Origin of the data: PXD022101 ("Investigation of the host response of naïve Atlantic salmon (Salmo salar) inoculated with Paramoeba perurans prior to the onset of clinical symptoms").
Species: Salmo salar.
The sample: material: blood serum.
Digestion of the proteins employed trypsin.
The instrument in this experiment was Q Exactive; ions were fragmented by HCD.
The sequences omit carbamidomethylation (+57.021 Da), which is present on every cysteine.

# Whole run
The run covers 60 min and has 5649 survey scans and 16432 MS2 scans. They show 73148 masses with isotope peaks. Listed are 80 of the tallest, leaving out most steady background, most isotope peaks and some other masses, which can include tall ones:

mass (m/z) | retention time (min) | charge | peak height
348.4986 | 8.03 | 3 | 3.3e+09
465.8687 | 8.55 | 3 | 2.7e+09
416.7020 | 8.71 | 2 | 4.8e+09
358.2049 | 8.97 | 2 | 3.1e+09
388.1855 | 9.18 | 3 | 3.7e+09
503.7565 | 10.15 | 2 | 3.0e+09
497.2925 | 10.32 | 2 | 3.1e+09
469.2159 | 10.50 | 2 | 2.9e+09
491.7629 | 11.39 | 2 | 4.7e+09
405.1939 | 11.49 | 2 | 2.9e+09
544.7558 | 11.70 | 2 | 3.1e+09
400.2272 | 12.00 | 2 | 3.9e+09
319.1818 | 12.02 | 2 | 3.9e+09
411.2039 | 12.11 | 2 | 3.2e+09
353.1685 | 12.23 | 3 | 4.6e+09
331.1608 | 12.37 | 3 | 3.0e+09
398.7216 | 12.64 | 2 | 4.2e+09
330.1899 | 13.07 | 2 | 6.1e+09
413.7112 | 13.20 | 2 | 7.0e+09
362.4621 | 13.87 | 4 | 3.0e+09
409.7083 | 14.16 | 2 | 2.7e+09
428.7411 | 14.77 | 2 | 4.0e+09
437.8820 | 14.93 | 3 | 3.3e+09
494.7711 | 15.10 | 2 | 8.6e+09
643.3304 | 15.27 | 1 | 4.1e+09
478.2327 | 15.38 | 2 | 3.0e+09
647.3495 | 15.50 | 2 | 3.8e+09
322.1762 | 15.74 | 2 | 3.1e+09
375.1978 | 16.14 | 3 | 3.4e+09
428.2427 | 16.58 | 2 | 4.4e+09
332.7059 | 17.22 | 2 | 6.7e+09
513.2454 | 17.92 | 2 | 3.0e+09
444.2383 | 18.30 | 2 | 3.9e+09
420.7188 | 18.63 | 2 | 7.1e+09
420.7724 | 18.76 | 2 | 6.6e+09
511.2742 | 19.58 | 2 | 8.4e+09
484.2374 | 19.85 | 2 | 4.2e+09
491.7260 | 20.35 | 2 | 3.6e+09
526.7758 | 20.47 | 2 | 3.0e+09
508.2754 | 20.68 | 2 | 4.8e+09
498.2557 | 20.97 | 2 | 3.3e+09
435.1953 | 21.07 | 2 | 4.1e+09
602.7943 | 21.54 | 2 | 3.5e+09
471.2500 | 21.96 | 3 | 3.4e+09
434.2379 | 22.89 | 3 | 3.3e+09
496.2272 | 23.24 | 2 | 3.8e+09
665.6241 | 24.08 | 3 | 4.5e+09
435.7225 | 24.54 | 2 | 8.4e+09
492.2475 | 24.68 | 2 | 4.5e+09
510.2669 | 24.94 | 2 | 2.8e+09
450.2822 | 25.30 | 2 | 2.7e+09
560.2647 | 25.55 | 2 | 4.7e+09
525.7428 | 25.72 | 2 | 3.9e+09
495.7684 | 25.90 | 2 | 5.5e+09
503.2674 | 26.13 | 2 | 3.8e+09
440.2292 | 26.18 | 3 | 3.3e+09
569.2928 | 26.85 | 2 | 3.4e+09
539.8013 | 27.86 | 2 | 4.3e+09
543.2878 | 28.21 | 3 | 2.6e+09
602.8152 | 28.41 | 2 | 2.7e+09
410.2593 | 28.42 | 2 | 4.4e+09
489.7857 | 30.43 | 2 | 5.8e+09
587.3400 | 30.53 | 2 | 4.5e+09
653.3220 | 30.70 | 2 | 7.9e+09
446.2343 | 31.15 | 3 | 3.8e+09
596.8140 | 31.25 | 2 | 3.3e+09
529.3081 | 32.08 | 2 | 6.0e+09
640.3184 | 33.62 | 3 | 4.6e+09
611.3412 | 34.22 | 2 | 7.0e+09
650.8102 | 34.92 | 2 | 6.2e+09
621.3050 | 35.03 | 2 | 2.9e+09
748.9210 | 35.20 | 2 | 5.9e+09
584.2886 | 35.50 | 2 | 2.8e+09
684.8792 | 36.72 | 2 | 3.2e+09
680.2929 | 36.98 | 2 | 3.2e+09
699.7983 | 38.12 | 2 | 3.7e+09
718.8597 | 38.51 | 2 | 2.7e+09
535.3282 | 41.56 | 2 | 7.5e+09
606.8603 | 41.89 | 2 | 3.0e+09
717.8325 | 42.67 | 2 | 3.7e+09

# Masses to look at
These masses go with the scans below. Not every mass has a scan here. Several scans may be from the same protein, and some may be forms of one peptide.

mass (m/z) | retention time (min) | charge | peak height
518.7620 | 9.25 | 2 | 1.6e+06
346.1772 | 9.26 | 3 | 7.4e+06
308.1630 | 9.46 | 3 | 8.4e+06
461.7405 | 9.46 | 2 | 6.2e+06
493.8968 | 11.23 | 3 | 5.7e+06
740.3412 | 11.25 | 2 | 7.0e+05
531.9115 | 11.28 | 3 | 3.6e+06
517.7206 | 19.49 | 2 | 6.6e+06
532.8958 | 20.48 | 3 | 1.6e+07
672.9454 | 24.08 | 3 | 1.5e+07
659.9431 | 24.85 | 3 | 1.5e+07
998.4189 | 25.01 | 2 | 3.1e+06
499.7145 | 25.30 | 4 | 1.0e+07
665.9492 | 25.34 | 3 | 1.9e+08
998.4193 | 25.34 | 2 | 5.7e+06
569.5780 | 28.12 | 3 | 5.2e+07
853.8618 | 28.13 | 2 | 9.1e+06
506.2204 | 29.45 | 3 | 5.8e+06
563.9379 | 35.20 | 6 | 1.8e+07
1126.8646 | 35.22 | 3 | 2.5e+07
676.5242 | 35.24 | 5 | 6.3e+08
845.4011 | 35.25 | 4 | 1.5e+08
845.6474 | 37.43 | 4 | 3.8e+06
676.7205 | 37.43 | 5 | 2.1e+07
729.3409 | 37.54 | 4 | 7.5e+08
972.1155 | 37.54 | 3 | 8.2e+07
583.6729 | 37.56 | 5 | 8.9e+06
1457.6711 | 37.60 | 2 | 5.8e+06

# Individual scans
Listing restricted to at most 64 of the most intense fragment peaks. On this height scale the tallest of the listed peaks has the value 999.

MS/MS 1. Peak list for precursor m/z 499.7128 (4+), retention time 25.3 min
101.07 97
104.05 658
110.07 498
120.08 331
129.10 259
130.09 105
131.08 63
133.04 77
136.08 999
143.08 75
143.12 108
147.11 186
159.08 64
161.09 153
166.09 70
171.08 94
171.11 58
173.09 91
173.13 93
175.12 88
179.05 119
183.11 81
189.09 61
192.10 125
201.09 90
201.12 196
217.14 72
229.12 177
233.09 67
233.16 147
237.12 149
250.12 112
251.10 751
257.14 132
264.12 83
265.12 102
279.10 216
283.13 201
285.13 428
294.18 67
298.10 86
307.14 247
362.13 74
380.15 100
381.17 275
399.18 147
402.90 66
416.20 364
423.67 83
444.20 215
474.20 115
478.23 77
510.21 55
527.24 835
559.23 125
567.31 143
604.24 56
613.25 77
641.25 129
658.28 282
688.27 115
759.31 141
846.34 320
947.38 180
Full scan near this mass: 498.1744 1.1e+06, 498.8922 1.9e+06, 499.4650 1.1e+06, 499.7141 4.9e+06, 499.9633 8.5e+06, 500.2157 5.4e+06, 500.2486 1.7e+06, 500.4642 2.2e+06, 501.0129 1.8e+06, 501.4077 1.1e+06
Assignments:
ion	m/z
y1 +K	147.11
y2 +C	307.14
y3 +H	444.20
y4 +N[+0.9840]	559.23
y5 +E	688.27
y6 +A	759.31
y7 +S	846.34
y7^2+	423.67
y8 +T	947.38
y8^2+	474.20
y10^2+ +DY	613.25
b2 +HF	285.13
b3 +N	399.18
b4 +Q	527.24
b4^2+	264.12
b5 +M	658.28
y1-18	129.10
y1-17	130.09
y10-18^2+	604.24
b3-18	381.17
b4-17	510.21
b5-17	641.25
a2	257.14
SA-28 internal	131.08
SA internal	159.08
TS-28 internal	161.09
TS-18 internal	171.08
AE-28 internal	173.09
TS internal	189.09
AE internal	201.09
LD-28 internal	201.12
LD internal	229.12
YT-28 internal	237.12
DY-28 internal	251.10
YT internal	265.12
DY internal	279.10
HC internal	298.10
immonium Q	101.07
immonium M	104.05
immonium H	110.07
immonium F	120.08
immonium C(cam)	133.04
immonium Y	136.08
Top hit: HFNQMLDYTSAEN[+0.9840]HCK, 99%
Protein: Lectin (LOC106597314, A0A1S3QVR5)

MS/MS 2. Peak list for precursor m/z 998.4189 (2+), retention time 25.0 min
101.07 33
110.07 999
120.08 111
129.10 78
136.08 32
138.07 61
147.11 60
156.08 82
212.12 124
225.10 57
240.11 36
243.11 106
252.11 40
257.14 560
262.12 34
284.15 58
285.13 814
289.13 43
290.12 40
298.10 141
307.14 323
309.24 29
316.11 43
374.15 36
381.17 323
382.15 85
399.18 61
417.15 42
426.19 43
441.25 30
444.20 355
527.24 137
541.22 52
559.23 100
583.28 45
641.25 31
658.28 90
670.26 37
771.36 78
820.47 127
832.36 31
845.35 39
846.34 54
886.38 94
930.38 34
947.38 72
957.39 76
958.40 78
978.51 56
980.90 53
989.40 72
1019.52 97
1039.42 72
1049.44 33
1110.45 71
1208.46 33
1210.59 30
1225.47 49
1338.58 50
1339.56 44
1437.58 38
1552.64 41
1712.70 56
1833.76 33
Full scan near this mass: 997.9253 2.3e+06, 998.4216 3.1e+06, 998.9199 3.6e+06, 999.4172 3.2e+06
Same neutral mass as scan 1, at another charge and at about the same time. The peaks in common include that scan's b4, b5, y1, y2, y3, y4, y7 and y8.
Assignments:
ion	m/z
y1 +K	147.11
y2 +C	307.14
y3 +H	444.20
y4 +N[+0.9840]	559.23
y7 +SAE	846.34
y8 +T	947.38
y9 +Y	1110.45
y10 +D	1225.47
y11 +L	1338.58
b2 +HF	285.13
b3 +N	399.18
b4 +Q	527.24
b5 +M	658.28
b6 +L	771.36
b7 +D	886.38
b8 +Y	1049.44
b13	1552.64
b14^2+ +H	845.35
y1-18	129.10
y2-18	289.13
y2-17	290.12
y3-18	426.19
y4-18	541.22
y5-18	670.26
y10-17	1208.46
b3-18	381.17
b3-17	382.15
b5-17	641.25
a2	257.14
precursor-18^2+	989.40
NQ internal	243.11
FN internal	262.12
HC internal	298.10
NQM internal	374.15
immonium Q	101.07
immonium H	110.07
immonium F	120.08
immonium Y	136.08
Top hit: HFNQMLDYTSAEN[+0.9840]HCK, 99%
Protein: Lectin (LOC106597314, A0A1S3QVR5)

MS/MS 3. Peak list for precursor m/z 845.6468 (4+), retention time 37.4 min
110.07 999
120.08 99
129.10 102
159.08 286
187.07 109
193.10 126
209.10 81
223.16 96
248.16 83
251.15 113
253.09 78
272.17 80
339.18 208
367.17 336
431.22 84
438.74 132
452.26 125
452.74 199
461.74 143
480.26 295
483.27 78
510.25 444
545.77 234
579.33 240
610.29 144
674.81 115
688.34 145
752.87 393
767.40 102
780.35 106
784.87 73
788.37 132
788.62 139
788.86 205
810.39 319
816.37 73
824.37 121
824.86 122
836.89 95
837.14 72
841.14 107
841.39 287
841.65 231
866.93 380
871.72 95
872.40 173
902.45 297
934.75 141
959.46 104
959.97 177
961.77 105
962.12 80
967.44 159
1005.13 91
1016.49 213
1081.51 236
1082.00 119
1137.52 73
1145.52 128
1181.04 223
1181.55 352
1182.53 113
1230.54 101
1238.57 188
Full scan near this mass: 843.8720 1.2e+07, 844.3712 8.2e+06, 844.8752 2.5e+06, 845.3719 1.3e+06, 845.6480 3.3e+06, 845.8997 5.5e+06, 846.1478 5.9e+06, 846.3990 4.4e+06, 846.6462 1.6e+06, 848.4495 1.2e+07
Assignments:
ion	m/z
y2 +PR	272.17
y4 +PN	483.27
y11^2+	688.34
y12^2+ +E	752.87
y13^2+ +D	810.39
y14^2+ +L	866.93
y15^2+ +A	902.45
y16^2+ +N	959.46
y17^2+ +N	1016.49
y19^2+ +EE	1145.52
y20^2+ +A	1181.04
y21^2+ +N[+0.9840]	1238.57
y22^3+ +H	871.72
y25^3+ +VST	967.44
y26^3+ +L	1005.13
y27^4+ +H	788.37
b2 +TG	159.08
b4 +AH	367.17
b5 +L	480.26
b6 +V	579.33
b8 +ST	767.40
b9^2+ +H	452.74
b10^2+ +N[+0.9840]	510.25
b11^2+ +A	545.77
b12^2+ +E	610.29
b13^2+ +E	674.81
b15^2+ +NN	788.86
b16^2+ +A	824.37
b15-17^2+	780.35
b17-17^2+	872.40
b22-17^2+	1182.53
a4	339.18
a5	452.26
precursor-18^4+	841.14
precursor-17^4+	841.39
N[+0.9840]A internal	187.07
AH internal	209.10
HL-28 internal	223.16
HL internal	251.15
HN[+0.9840] internal	253.09
immonium H	110.07
immonium F	120.08
y27^4+ iso1	788.62
precursor-17^4+ iso1	841.65
y20^2+ iso1	1181.55
Top hit: TGAHLVSTHN[+0.9840]AEENNALDEFTQWSSRPNPR, 98%
Protein: Lectin (LOC106597314, A0A1S3QVR5)

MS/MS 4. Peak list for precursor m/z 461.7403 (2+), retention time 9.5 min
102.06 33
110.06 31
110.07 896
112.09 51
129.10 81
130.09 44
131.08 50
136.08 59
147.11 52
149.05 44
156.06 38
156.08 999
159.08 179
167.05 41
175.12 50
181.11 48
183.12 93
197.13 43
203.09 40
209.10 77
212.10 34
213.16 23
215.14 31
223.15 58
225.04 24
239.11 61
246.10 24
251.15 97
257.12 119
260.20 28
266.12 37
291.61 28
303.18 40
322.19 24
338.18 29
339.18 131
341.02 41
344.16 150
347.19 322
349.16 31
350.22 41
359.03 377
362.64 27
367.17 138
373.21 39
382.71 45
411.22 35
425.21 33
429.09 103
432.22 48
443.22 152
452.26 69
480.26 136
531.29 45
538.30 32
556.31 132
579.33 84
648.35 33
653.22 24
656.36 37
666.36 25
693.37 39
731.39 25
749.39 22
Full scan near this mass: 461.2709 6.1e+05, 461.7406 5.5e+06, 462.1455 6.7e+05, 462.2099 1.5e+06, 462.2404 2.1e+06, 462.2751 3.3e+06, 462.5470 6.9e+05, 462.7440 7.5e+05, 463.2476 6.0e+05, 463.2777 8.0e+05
Compared with scan 3, this peptide measures about 2457.09 Da lighter. The peaks in common include that scan's b2, b4, b5 and b6.
Assignments:
ion	m/z
y1 +H	156.08
y2 +T	257.12
y3 +S	344.16
y4 +V	443.22
y5 +L	556.31
y6 +H	693.37
y6^2+	347.19
y7^2+ +A	382.71
y8^2+ +G	411.22
b2 +TG	159.08
b4 +AH	367.17
b5 +L	480.26
b6 +V	579.33
b7 +S	666.36
y2-18	239.11
y4-18	425.21
y5-18	538.30
y6-18^2+	338.18
b3-18	212.10
b4-18	349.16
b7-18	648.35
b8-18	749.39
a2	131.08
a4	339.18
a5	452.26
AH-28 internal	181.11
AH internal	209.10
LV internal	213.16
HL-28 internal	223.15
HL internal	251.15
GAH internal	266.12
AHL internal	322.19
HLV internal	350.22
immonium H	110.07
Top hit: TGAHLVSTH, 99%
Protein: Lectin (LOC106597314, A0A1S3QVR5)

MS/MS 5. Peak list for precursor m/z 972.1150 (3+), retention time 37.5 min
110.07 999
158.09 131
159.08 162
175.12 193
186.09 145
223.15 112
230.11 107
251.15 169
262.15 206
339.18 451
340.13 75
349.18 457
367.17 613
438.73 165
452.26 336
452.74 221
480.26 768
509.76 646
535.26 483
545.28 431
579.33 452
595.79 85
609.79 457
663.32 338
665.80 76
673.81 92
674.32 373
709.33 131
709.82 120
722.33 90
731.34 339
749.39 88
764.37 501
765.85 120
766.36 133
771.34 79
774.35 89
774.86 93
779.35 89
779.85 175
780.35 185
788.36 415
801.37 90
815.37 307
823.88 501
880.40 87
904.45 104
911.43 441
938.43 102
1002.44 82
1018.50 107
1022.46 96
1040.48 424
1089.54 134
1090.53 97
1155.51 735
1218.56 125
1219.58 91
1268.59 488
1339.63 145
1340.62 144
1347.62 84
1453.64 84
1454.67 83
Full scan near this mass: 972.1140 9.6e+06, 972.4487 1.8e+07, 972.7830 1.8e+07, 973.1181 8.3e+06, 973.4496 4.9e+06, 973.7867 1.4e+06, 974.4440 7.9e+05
Against scan 4, this peptide measures about 1991.86 Da heavier. Recurring here: scan 4's b2, b4, b5 and b6.
Assignments:
ion	m/z
y1 +R	175.12
y2 +S	262.15
y3 +S	349.18
y4 +W	535.26
y5 +Q	663.32
y6 +T	764.37
y7 +F	911.43
y8 +E	1040.48
y9 +D	1155.51
y10 +L	1268.59
y11 +A	1339.63
y25^3+	938.43
b2 +TG	159.08
b3 +A	230.11
b4 +H	367.17
b5 +L	480.26
b6 +V	579.33
b9 +STH	904.45
b9^2+	452.74
b10 +N	1018.50
b10^2+	509.76
b11 +A	1089.54
b11^2+	545.28
b12^2+ +E	609.79
b13 +E	1347.62
b13^2+	674.32
b14^2+ +N	731.34
b15^2+ +N	788.36
b16^2+ +A	823.88
y1-17	158.09
y8-18	1022.46
b8-18	749.39
b13-17^2+	665.80
b14-18^2+	722.33
b15-18^2+	779.35
b15-17^2+	779.85
b16-17^2+	815.37
a4	339.18
a5	452.26
NA internal	186.09
HL-28 internal	223.15
HL internal	251.15
immonium H	110.07
b15-17^2+ iso1	780.35
Top hit: TGAHLVSTHNAEENNALDEFTQWSSR, 99%
Protein: Lectin (LOC106597314, A0A1S3QVR5)

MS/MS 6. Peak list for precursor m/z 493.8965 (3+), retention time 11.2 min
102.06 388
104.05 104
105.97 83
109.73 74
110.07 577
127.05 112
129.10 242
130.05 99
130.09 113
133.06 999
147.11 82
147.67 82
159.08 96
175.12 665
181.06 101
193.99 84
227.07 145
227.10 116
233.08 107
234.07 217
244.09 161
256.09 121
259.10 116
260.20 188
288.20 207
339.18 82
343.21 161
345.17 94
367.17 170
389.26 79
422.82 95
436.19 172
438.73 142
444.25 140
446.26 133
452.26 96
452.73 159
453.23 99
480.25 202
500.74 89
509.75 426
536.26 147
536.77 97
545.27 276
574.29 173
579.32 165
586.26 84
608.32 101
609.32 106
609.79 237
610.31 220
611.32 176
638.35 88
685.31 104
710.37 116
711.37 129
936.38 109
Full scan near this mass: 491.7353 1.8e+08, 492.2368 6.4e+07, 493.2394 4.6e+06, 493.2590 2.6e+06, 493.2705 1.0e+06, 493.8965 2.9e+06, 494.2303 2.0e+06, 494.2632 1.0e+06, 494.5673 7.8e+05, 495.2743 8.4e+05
Against scan 4, this peptide measures about 557.20 Da heavier. Shared peaks include scan 4's b2, b4, b5 and b6.
Assignments:
ion	m/z
y1 +N	133.06
b2 +TG	159.08
b4 +AH	367.17
b5 +L	480.25
b6 +V	579.32
b9^2+ +STH	452.73
b10^2+ +N	509.75
b11^2+ +A	545.27
b12^2+ +E	609.79
y2-18	244.09
b11-18^2+	536.26
a4	339.18
a5	452.26
immonium E	102.06
immonium H	110.07
Top hit: TGAHLVSTHNAEEN, 99%
Protein: Lectin (LOC106597314, A0A1S3QVR5)

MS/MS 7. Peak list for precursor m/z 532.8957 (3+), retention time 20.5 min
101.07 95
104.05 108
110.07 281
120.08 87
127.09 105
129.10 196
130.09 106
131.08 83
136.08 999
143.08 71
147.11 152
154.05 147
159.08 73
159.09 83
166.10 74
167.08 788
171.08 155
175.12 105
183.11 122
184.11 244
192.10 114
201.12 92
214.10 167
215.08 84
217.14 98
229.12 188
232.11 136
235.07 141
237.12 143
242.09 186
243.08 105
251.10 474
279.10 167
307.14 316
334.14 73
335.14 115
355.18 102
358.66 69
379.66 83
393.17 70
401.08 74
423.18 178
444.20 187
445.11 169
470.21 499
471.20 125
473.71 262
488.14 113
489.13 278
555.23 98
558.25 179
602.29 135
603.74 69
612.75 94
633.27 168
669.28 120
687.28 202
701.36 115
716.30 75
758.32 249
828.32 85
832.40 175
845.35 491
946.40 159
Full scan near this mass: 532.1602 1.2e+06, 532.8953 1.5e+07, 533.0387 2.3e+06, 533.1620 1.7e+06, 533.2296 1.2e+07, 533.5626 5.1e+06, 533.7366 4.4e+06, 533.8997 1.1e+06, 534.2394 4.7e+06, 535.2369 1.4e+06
Compared with scan 1, the neutral mass is about 399.16 Da lighter. The peaks in common include scan 1's y1, y2 and y3.
Assignments:
ion	m/z
y1 +K	147.11
y2 +C	307.14
y3 +H	444.20
y4 +N	558.25
y5 +E	687.28
y6 +A	758.32
y6^2+	379.66
y7 +S	845.35
y7^2+	423.18
y8 +T	946.40
y8^2+	473.71
y9^2+ +Y	555.23
y10^2+ +D	612.75
y11^2+ +L	669.28
y1-18	129.10
y1-17	130.09
y5-18^2+	335.14
y7-17	828.32
y10-18^2+	603.74
b2-18	242.09
b2-17	243.08
b3-18	355.18
b4-18	470.21
b5-18	633.27
a1	101.07
a2	232.11
SA-28 internal	131.08
SA internal	159.08
LD-28 internal	201.12
LD internal	229.12
DY-28 internal	251.10
DY internal	279.10
immonium M	104.05
immonium H	110.07
immonium Y	136.08
Top hit: QMLDYTSAENHCK, 99%
Protein: Lectin (LOC106597314, A0A1S3QVR5)

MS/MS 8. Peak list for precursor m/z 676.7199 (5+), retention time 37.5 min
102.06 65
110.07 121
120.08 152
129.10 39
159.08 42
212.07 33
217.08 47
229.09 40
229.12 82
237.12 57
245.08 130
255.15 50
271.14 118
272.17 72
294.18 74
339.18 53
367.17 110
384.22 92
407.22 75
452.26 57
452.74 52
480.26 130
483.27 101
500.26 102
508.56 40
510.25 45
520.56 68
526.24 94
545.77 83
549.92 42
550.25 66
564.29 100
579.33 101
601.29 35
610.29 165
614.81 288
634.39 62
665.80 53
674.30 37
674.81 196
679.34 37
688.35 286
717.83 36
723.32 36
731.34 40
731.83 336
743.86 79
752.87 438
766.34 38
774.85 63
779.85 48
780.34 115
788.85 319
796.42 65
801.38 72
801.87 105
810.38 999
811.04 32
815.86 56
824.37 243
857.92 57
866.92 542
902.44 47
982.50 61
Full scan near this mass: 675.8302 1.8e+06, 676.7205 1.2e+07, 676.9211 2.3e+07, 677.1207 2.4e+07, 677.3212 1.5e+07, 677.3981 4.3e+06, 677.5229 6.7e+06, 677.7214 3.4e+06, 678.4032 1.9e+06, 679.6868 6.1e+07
The same neutral mass as scan 3, at another charge and at about the same time. Recurring here: scan 3's b16^2+, y2, y4, y11^2+, y12^2+, y13^2+, y14^2+ and y15^2+.
Assignments:
ion	m/z
y2 +PR	272.17
y4 +PN	483.27
y7^2+ +SSR	407.22
y8^2+ +W	500.26
y9^2+ +Q	564.29
y10^2+ +T	614.81
y11^2+ +F	688.35
y12^2+ +E	752.87
y13^2+ +D	810.38
y14^2+ +L	866.92
y15^2+ +A	902.44
b2 +TG	159.08
b4 +AH	367.17
b5 +L	480.26
b6 +V	579.33
b9^2+ +STH	452.74
b10^2+ +N[+0.9840]	510.25
b11^2+ +A	545.77
b12^2+ +E	610.29
b13^2+ +E	674.81
b14^2+ +N	731.83
b15^2+ +N	788.85
b15^3+	526.24
b16^2+ +A	824.37
b16^3+	549.92
y2-17	255.15
y11-18^2+	679.34
y12-18^2+	743.86
y13-18^2+	801.38
y13-17^2+	801.87
y14-18^2+	857.92
b12-18^2+	601.29
b13-18^2+	665.80
b14-17^2+	723.32
b15-18^2+	779.85
b15-17^2+	780.34
b16-17^2+	815.86
a4	339.18
a5	452.26
DE-28 internal	217.08
NN internal	229.09
LD internal	229.12
DE internal	245.08
immonium E	102.06
immonium H	110.07
immonium F	120.08
b16^3+ iso1	550.25
Top hit: TGAHLVSTHN[+0.9840]AEENNALDEFTQWSSRPNPR, 95%
Protein: Lectin (LOC106597314, A0A1S3QVR5)

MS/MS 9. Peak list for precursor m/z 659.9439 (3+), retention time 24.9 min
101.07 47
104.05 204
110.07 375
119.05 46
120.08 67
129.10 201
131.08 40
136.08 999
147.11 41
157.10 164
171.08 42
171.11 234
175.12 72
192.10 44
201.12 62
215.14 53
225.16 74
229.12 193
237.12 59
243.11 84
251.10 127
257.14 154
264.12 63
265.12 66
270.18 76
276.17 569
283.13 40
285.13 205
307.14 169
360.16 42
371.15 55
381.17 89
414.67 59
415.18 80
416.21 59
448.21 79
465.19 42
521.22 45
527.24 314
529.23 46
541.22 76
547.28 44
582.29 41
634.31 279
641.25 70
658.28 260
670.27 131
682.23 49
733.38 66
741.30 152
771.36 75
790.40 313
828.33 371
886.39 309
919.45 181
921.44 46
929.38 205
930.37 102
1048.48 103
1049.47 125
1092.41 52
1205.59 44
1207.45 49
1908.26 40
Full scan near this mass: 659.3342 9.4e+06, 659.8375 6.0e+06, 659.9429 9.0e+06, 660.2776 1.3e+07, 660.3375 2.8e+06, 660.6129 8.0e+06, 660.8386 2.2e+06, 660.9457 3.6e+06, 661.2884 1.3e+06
Relative to scan 1, this peptide measures about 18.01 Da lighter. The peaks in common include that scan's b2, b4, b4^2+, b5, y1 and y2. Moved by the same mass, divided by the ion's charge: scan 1's y4 to 541.22, y5 to 670.27, y6 to 741.30, y7 to 828.33, y7^2+ to 414.67.
Assignments:
ion	m/z
y1 +K	147.11
y2 +C	307.14
y4 +N[-17.0265]H	541.22
y5 +E	670.27
y6 +A	741.30
y6^2+	371.15
y7 +S	828.33
y7^2+	414.67
y8 +T	929.38
y8^2+	465.19
y10 +DY	1207.45
b2 +HF	285.13
b4 +NQ	527.24
b4^2+	264.12
b5 +M	658.28
b6 +L	771.36
b7 +D	886.39
y1-18	129.10
b3-18	381.17
b5-17	641.25
a2	257.14
LD-28 internal	201.12
LD internal	229.12
YT-28 internal	237.12
NQ internal	243.11
YT internal	265.12
MLD internal	360.16
FNQM internal	521.22
immonium Q	101.07
immonium M	104.05
immonium H	110.07
immonium F	120.08
immonium Y	136.08
Top hit: HFNQMLDYTSAEN[-17.0265]HCK, 70% / something else, 30%
Protein: Lectin (LOC106597314, A0A1S3QVR5), if the peptide is right

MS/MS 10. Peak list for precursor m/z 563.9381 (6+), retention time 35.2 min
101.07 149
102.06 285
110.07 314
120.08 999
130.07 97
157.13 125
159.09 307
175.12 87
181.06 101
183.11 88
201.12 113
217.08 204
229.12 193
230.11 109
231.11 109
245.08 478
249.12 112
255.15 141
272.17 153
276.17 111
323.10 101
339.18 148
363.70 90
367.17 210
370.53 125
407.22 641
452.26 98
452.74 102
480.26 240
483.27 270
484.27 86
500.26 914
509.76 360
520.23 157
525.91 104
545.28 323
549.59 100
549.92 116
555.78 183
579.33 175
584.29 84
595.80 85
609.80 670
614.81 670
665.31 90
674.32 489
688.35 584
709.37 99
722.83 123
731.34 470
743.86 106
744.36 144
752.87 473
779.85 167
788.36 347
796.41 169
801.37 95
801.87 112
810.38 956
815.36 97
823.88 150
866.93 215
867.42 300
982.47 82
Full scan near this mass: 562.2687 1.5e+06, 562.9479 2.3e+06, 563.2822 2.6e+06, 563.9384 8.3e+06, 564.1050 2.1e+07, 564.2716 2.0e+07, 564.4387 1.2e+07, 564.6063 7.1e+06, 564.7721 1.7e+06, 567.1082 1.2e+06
Against scan 3, this peptide measures about 0.97 Da lighter. Shared peaks include scan 3's b6, b9^2+, y2, y4, y11^2+, y12^2+, y13^2+ and y14^2+. Shifted by that mass, divided by the ion's charge: scan 3's b10^2+ to 509.76, b11^2+ to 545.28, b12^2+ to 609.80, b13^2+ to 674.32, b15^2+ to 788.36.
Assignments:
ion	m/z
y1 +R	175.12
y2 +P	272.17
y4 +PN	483.27
y6^2+ +SR	363.70
y7^2+ +S	407.22
y8^2+ +W	500.26
y10^2+ +TQ	614.81
y11^2+ +F	688.35
y12^2+ +E	752.87
y13^2+ +D	810.38
y14^2+ +L	866.93
b3 +TGA	230.11
b4 +H	367.17
b5 +L	480.26
b6 +V	579.33
b9^2+ +STH	452.74
b10^2+ +N	509.76
b11^2+ +A	545.28
b12^2+ +E	609.80
b13^2+ +E	674.32
b14^2+ +N	731.34
b15^2+ +N	788.36
b15^3+	525.91
b16^2+ +A	823.88
b16^3+	549.59
y2-17	255.15
y7-17	796.41
y9-17^2+	555.78
y12-18^2+	743.86
y13-18^2+	801.37
y13-17^2+	801.87
b13-18^2+	665.31
b14-17^2+	722.83
b15-17^2+	779.85
b16-17^2+	815.36
a4	339.18
a5	452.26
LD-28 internal	201.12
DE-28 internal	217.08
LD internal	229.12
FT-18 internal	231.11
DE internal	245.08
FT internal	249.12
immonium Q	101.07
immonium E	102.06
immonium H	110.07
immonium F	120.08
immonium W	159.09
b16^3+ iso1	549.92
y12-18^2+ iso1	744.36
y14^2+ iso1	867.42
Top hit: TGAHLVSTHNAEENNALDEFTQWSSRPNPR, 99%
Protein: Lectin (LOC106597314, A0A1S3QVR5)

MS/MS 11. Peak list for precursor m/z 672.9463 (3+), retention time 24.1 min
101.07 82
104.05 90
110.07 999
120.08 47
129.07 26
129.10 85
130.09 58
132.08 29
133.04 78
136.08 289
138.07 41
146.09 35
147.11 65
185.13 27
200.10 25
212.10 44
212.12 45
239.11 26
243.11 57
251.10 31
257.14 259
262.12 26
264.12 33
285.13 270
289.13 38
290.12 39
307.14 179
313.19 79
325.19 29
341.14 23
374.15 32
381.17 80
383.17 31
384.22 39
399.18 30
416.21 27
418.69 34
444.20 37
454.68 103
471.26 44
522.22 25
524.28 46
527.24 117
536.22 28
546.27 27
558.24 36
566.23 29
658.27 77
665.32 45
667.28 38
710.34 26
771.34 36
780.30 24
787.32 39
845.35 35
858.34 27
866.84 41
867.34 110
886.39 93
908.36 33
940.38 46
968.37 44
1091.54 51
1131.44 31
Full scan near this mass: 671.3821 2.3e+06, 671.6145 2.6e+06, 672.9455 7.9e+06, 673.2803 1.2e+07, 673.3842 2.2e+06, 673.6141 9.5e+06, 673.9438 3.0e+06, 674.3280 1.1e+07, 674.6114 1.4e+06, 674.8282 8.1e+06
Assignments: none made
Top hit: not identified

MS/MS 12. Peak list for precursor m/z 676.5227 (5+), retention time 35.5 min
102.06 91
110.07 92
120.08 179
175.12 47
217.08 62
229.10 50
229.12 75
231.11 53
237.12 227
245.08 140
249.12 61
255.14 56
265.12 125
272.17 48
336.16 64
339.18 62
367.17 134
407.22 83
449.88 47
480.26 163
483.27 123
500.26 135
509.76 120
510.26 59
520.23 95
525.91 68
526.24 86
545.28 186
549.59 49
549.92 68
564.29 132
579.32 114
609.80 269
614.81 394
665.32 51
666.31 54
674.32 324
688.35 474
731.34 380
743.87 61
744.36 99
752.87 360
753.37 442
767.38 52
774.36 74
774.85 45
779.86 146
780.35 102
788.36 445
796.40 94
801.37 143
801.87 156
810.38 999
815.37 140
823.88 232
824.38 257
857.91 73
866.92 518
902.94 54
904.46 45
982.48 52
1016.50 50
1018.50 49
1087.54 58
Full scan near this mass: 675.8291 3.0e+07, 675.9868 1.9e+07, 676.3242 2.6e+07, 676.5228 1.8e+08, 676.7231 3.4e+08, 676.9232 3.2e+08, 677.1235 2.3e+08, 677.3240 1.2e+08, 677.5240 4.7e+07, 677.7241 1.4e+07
The same neutral mass as scan 10, in a different charge state and at about the same time. Recurring here: scan 10's y4, y7^2+, y8^2+, y10^2+, y11^2+, y12^2+, y13^2+ and y14^2+.
Assignments:
ion	m/z
y1 +R	175.12
y2 +P	272.17
y4 +PN	483.27
y7^2+ +SSR	407.22
y8^2+ +W	500.26
y9^2+ +Q	564.29
y10^2+ +T	614.81
y11^2+ +F	688.35
y12^2+ +E	752.87
y13^2+ +D	810.38
y14^2+ +L	866.92
b4	367.17
b5 +L	480.26
b6 +V	579.32
b9 +STH	904.46
b10 +N	1018.50
b10^2+	509.76
b11^2+ +A	545.28
b12^2+ +E	609.80
b13^2+ +E	674.32
b13^3+	449.88
b14^2+ +N	731.34
b15^2+ +N	788.36
b15^3+	525.91
b16^2+ +A	823.88
b16^3+	549.59
y2-17	255.14
y7-17	796.40
y8-17	982.48
y12-18^2+	743.87
y12-17^2+	744.36
y13-18^2+	801.37
y13-17^2+	801.87
y14-18^2+	857.91
b13-18^2+	665.32
b15-17^2+	779.86
b16-17^2+	815.37
a4	339.18
DE-28 internal	217.08
NN internal	229.10
LD internal	229.12
FT-18 internal	231.11
DE internal	245.08
FT internal	249.12
immonium E	102.06
immonium H	110.07
immonium F	120.08
b15^3+ iso1	526.24
b16^3+ iso1	549.92
y12^2+ iso1	753.37
b16^2+ iso1	824.38
Top hit: TGAHLVSTHNAEENNALDEFTQWSSRPNPR, 99%
Protein: Lectin (LOC106597314, A0A1S3QVR5)

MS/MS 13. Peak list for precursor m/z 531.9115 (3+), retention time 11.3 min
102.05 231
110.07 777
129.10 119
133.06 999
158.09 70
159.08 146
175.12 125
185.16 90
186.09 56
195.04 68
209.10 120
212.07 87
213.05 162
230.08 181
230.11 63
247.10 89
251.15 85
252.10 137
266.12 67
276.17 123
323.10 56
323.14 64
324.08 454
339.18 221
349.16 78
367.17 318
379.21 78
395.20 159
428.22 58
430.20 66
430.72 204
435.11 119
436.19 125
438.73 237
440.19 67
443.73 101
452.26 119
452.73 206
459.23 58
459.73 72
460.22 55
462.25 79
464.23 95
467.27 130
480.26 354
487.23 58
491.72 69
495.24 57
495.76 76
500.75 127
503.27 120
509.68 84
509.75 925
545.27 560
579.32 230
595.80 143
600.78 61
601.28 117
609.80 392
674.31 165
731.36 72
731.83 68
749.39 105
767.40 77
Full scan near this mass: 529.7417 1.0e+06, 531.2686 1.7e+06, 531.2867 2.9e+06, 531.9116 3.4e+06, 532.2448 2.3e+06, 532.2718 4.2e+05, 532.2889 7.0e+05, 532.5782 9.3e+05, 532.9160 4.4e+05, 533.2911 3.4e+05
Against scan 6, this peptide measures about 114.05 Da heavier. Recurring here: scan 6's b4, b5, b6, b9^2+, b10^2+, b11^2+, b12^2+ and y1.
Assignments:
ion	m/z
y1 +N	133.06
y2 +N	247.10
b2 +TG	159.08
b3 +A	230.11
b4 +H	367.17
b5 +L	480.26
b6 +V	579.32
b8 +ST	767.40
b9^2+ +H	452.73
b10^2+ +N	509.75
b11^2+ +A	545.27
b12^2+ +E	609.80
b13^2+ +E	674.31
y2-17	230.08
b4-18	349.16
b5-18	462.25
b8-18	749.39
b9-18^2+	443.73
b10-18^2+	500.75
b12-18^2+	600.78
b12-17^2+	601.28
a4	339.18
a5	452.26
NA-28 internal	158.09
NA internal	186.09
AH internal	209.10
HL internal	251.15
GAH internal	266.12
HNA internal	323.14
GAHL internal	379.21
STHN internal	440.19
immonium E	102.05
immonium H	110.07
Top hit: TGAHLVSTHNAEENN, 99%
Protein: Lectin (LOC106597314, A0A1S3QVR5)

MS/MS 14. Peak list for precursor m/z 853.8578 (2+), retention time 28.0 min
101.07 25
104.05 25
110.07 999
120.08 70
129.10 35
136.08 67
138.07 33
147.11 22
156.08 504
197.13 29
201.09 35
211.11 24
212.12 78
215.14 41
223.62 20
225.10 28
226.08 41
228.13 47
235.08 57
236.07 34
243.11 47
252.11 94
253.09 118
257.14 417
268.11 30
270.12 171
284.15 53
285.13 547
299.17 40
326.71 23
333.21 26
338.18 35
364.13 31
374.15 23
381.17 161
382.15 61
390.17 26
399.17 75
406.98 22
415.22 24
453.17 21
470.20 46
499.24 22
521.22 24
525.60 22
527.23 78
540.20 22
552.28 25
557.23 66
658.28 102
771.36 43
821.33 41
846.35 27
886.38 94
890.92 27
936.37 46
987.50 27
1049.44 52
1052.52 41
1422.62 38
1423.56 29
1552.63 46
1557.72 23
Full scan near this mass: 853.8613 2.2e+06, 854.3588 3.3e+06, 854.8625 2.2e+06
Against scan 1, this peptide measures about 289.12 Da lighter. Shared peaks include that scan's b2, b4 and b5. Moved by the same mass: that scan's y6 to 470.20 (y4 here), y7 to 557.23 (y5 here).
Assignments:
ion	m/z
y1 +H	156.08
y2 +N	270.12
y4 +AE	470.20
y5 +S	557.23
y7 +YT	821.33
y8 +D	936.37
b2 +HF	285.13
b4 +NQ	527.23
b5 +M	658.28
b6 +L	771.36
b7 +D	886.38
b8 +Y	1049.44
y1-18	138.07
y2-18	252.11
y2-17	253.09
y4-17	453.17
y5-17	540.20
y13-17	1552.63
b3-18	381.17
b3-17	382.15
a2	257.14
a4	499.24
AE internal	201.09
NQ internal	243.11
NQM internal	374.15
FNQ internal	390.17
FNQM internal	521.22
immonium Q	101.07
immonium M	104.05
immonium H	110.07
immonium F	120.08
immonium Y	136.08
Top hit: HFNQMLDYTSAENH, 90%
Protein: Lectin (LOC106597314, A0A1S3QVR5)

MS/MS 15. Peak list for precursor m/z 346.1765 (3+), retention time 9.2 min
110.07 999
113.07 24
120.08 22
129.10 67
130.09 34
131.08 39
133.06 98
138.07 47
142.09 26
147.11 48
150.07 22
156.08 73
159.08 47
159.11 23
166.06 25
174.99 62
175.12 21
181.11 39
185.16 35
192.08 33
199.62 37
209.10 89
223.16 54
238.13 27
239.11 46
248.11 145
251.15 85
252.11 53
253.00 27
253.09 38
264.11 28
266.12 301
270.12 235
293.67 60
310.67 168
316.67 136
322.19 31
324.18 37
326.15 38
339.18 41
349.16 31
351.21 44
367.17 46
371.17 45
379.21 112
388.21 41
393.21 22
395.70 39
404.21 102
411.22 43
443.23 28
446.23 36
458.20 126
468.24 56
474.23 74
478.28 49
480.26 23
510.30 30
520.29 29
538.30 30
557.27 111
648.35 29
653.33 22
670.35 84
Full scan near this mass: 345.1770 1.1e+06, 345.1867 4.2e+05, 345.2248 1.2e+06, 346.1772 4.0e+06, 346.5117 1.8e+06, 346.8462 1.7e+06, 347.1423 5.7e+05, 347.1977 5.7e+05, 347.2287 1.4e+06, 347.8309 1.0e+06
Compared with scan 4, the neutral mass is about 114.04 Da heavier. The peaks in common include that scan's b2, b4 and b5. Shifted by that mass: scan 4's y1 to 270.12 (y2 here), y2 to 371.17 (y3 here), y3 to 458.20 (y4 here), y4 to 557.27 (y5 here), y5 to 670.35 (y6 here).
Assignments:
ion	m/z
y1 +N	133.06
y2 +H	270.12
y3 +T	371.17
y4 +S	458.20
y5 +V	557.27
y6 +L	670.35
y7^2+ +H	404.21
y9^2+ +GA	468.24
b2 +TG	159.08
b4 +AH	367.17
b5 +L	480.26
y2-18	252.11
y2-17	253.09
y6-17	653.33
y7-17^2+	395.70
b4-18	349.16
b7-18	648.35
a2	131.08
a4	339.18
AH-28 internal	181.11
AH internal	209.10
HL-28 internal	223.16
TH internal	239.11
HL internal	251.15
GAH internal	266.12
AHL internal	322.19
STH internal	326.15
GAHL internal	379.21
immonium H	110.07
Top hit: TGAHLVSTHN, 99%
Protein: Lectin (LOC106597314, A0A1S3QVR5)

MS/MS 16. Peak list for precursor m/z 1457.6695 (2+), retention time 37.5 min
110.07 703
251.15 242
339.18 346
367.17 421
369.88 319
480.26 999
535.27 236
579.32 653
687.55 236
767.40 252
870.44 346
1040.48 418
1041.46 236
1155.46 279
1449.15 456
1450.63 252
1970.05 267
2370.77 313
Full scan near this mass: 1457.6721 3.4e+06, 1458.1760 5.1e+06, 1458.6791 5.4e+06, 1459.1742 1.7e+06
The same neutral mass as scan 5, at another charge and at about the same time. Recurring here: scan 5's b4, b5, b6, y4 and y8.
Assignments:
ion	m/z
y4	535.27
y8	1040.48
b4	367.17
b5 +L	480.26
b6 +V	579.32
b8 +ST	767.40
a4	339.18
precursor-17^2+	1449.15
HL internal	251.15
immonium H	110.07
Top hit: TGAHLVSTHNAEENNALDEFTQWSSR, 60% / something else, 40%
Protein: Lectin (LOC106597314, A0A1S3QVR5), if the peptide is right

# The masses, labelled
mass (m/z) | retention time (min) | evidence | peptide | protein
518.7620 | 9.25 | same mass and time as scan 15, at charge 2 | TGAHLVSTHN | Lectin (A0A1S3QVR5)
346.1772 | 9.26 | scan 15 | TGAHLVSTHN | Lectin (A0A1S3QVR5)
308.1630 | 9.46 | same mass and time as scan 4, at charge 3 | TGAHLVSTH | Lectin (A0A1S3QVR5)
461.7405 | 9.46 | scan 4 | TGAHLVSTH | Lectin (A0A1S3QVR5)
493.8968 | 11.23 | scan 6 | TGAHLVSTHNAEEN | Lectin (A0A1S3QVR5)
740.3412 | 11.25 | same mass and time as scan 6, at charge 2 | TGAHLVSTHNAEEN | Lectin (A0A1S3QVR5)
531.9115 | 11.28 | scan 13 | TGAHLVSTHNAEENN | Lectin (A0A1S3QVR5)
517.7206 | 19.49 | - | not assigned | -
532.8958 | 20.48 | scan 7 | QMLDYTSAENHCK | Lectin (A0A1S3QVR5)
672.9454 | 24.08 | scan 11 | not assigned | -
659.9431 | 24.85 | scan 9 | HFNQMLDYTSAEN[-17.0265]HCK (uncertain) | Lectin (A0A1S3QVR5), if the peptide is right
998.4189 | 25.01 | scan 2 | HFNQMLDYTSAEN[+0.9840]HCK | Lectin (A0A1S3QVR5)
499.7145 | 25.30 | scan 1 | HFNQMLDYTSAEN[+0.9840]HCK | Lectin (A0A1S3QVR5)
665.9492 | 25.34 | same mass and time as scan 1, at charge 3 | HFNQMLDYTSAEN[+0.9840]HCK | Lectin (A0A1S3QVR5)
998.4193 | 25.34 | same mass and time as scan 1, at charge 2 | HFNQMLDYTSAEN[+0.9840]HCK | Lectin (A0A1S3QVR5)
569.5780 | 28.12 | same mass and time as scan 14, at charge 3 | HFNQMLDYTSAENH | Lectin (A0A1S3QVR5)
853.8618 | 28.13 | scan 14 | HFNQMLDYTSAENH | Lectin (A0A1S3QVR5)
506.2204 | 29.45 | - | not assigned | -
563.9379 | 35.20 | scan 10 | TGAHLVSTHNAEENNALDEFTQWSSRPNPR | Lectin (A0A1S3QVR5)
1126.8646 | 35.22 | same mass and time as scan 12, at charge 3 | TGAHLVSTHNAEENNALDEFTQWSSRPNPR | Lectin (A0A1S3QVR5)
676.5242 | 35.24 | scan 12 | TGAHLVSTHNAEENNALDEFTQWSSRPNPR | Lectin (A0A1S3QVR5)
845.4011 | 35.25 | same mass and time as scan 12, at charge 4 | TGAHLVSTHNAEENNALDEFTQWSSRPNPR | Lectin (A0A1S3QVR5)
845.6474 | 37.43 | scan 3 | TGAHLVSTHN[+0.9840]AEENNALDEFTQWSSRPNPR | Lectin (A0A1S3QVR5)
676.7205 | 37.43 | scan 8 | TGAHLVSTHN[+0.9840]AEENNALDEFTQWSSRPNPR | Lectin (A0A1S3QVR5)
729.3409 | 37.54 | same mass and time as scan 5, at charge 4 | TGAHLVSTHNAEENNALDEFTQWSSR | Lectin (A0A1S3QVR5)
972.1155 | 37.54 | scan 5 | TGAHLVSTHNAEENNALDEFTQWSSR | Lectin (A0A1S3QVR5)
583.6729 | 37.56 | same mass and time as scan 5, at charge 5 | TGAHLVSTHNAEENNALDEFTQWSSR | Lectin (A0A1S3QVR5)
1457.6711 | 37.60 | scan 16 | TGAHLVSTHNAEENNALDEFTQWSSR (uncertain) | Lectin (A0A1S3QVR5), if the peptide is right

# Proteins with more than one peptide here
- Scans 1, 2, 3, 4, 5, 6, 7, 8, 10, 12, 13, 14 and 15: 9 peptides of Lectin (LOC106597314, A0A1S3QVR5). These scans cover residues 56-71 and 75-104 of its 201 residues. Scans 9 and 16 may belong here too.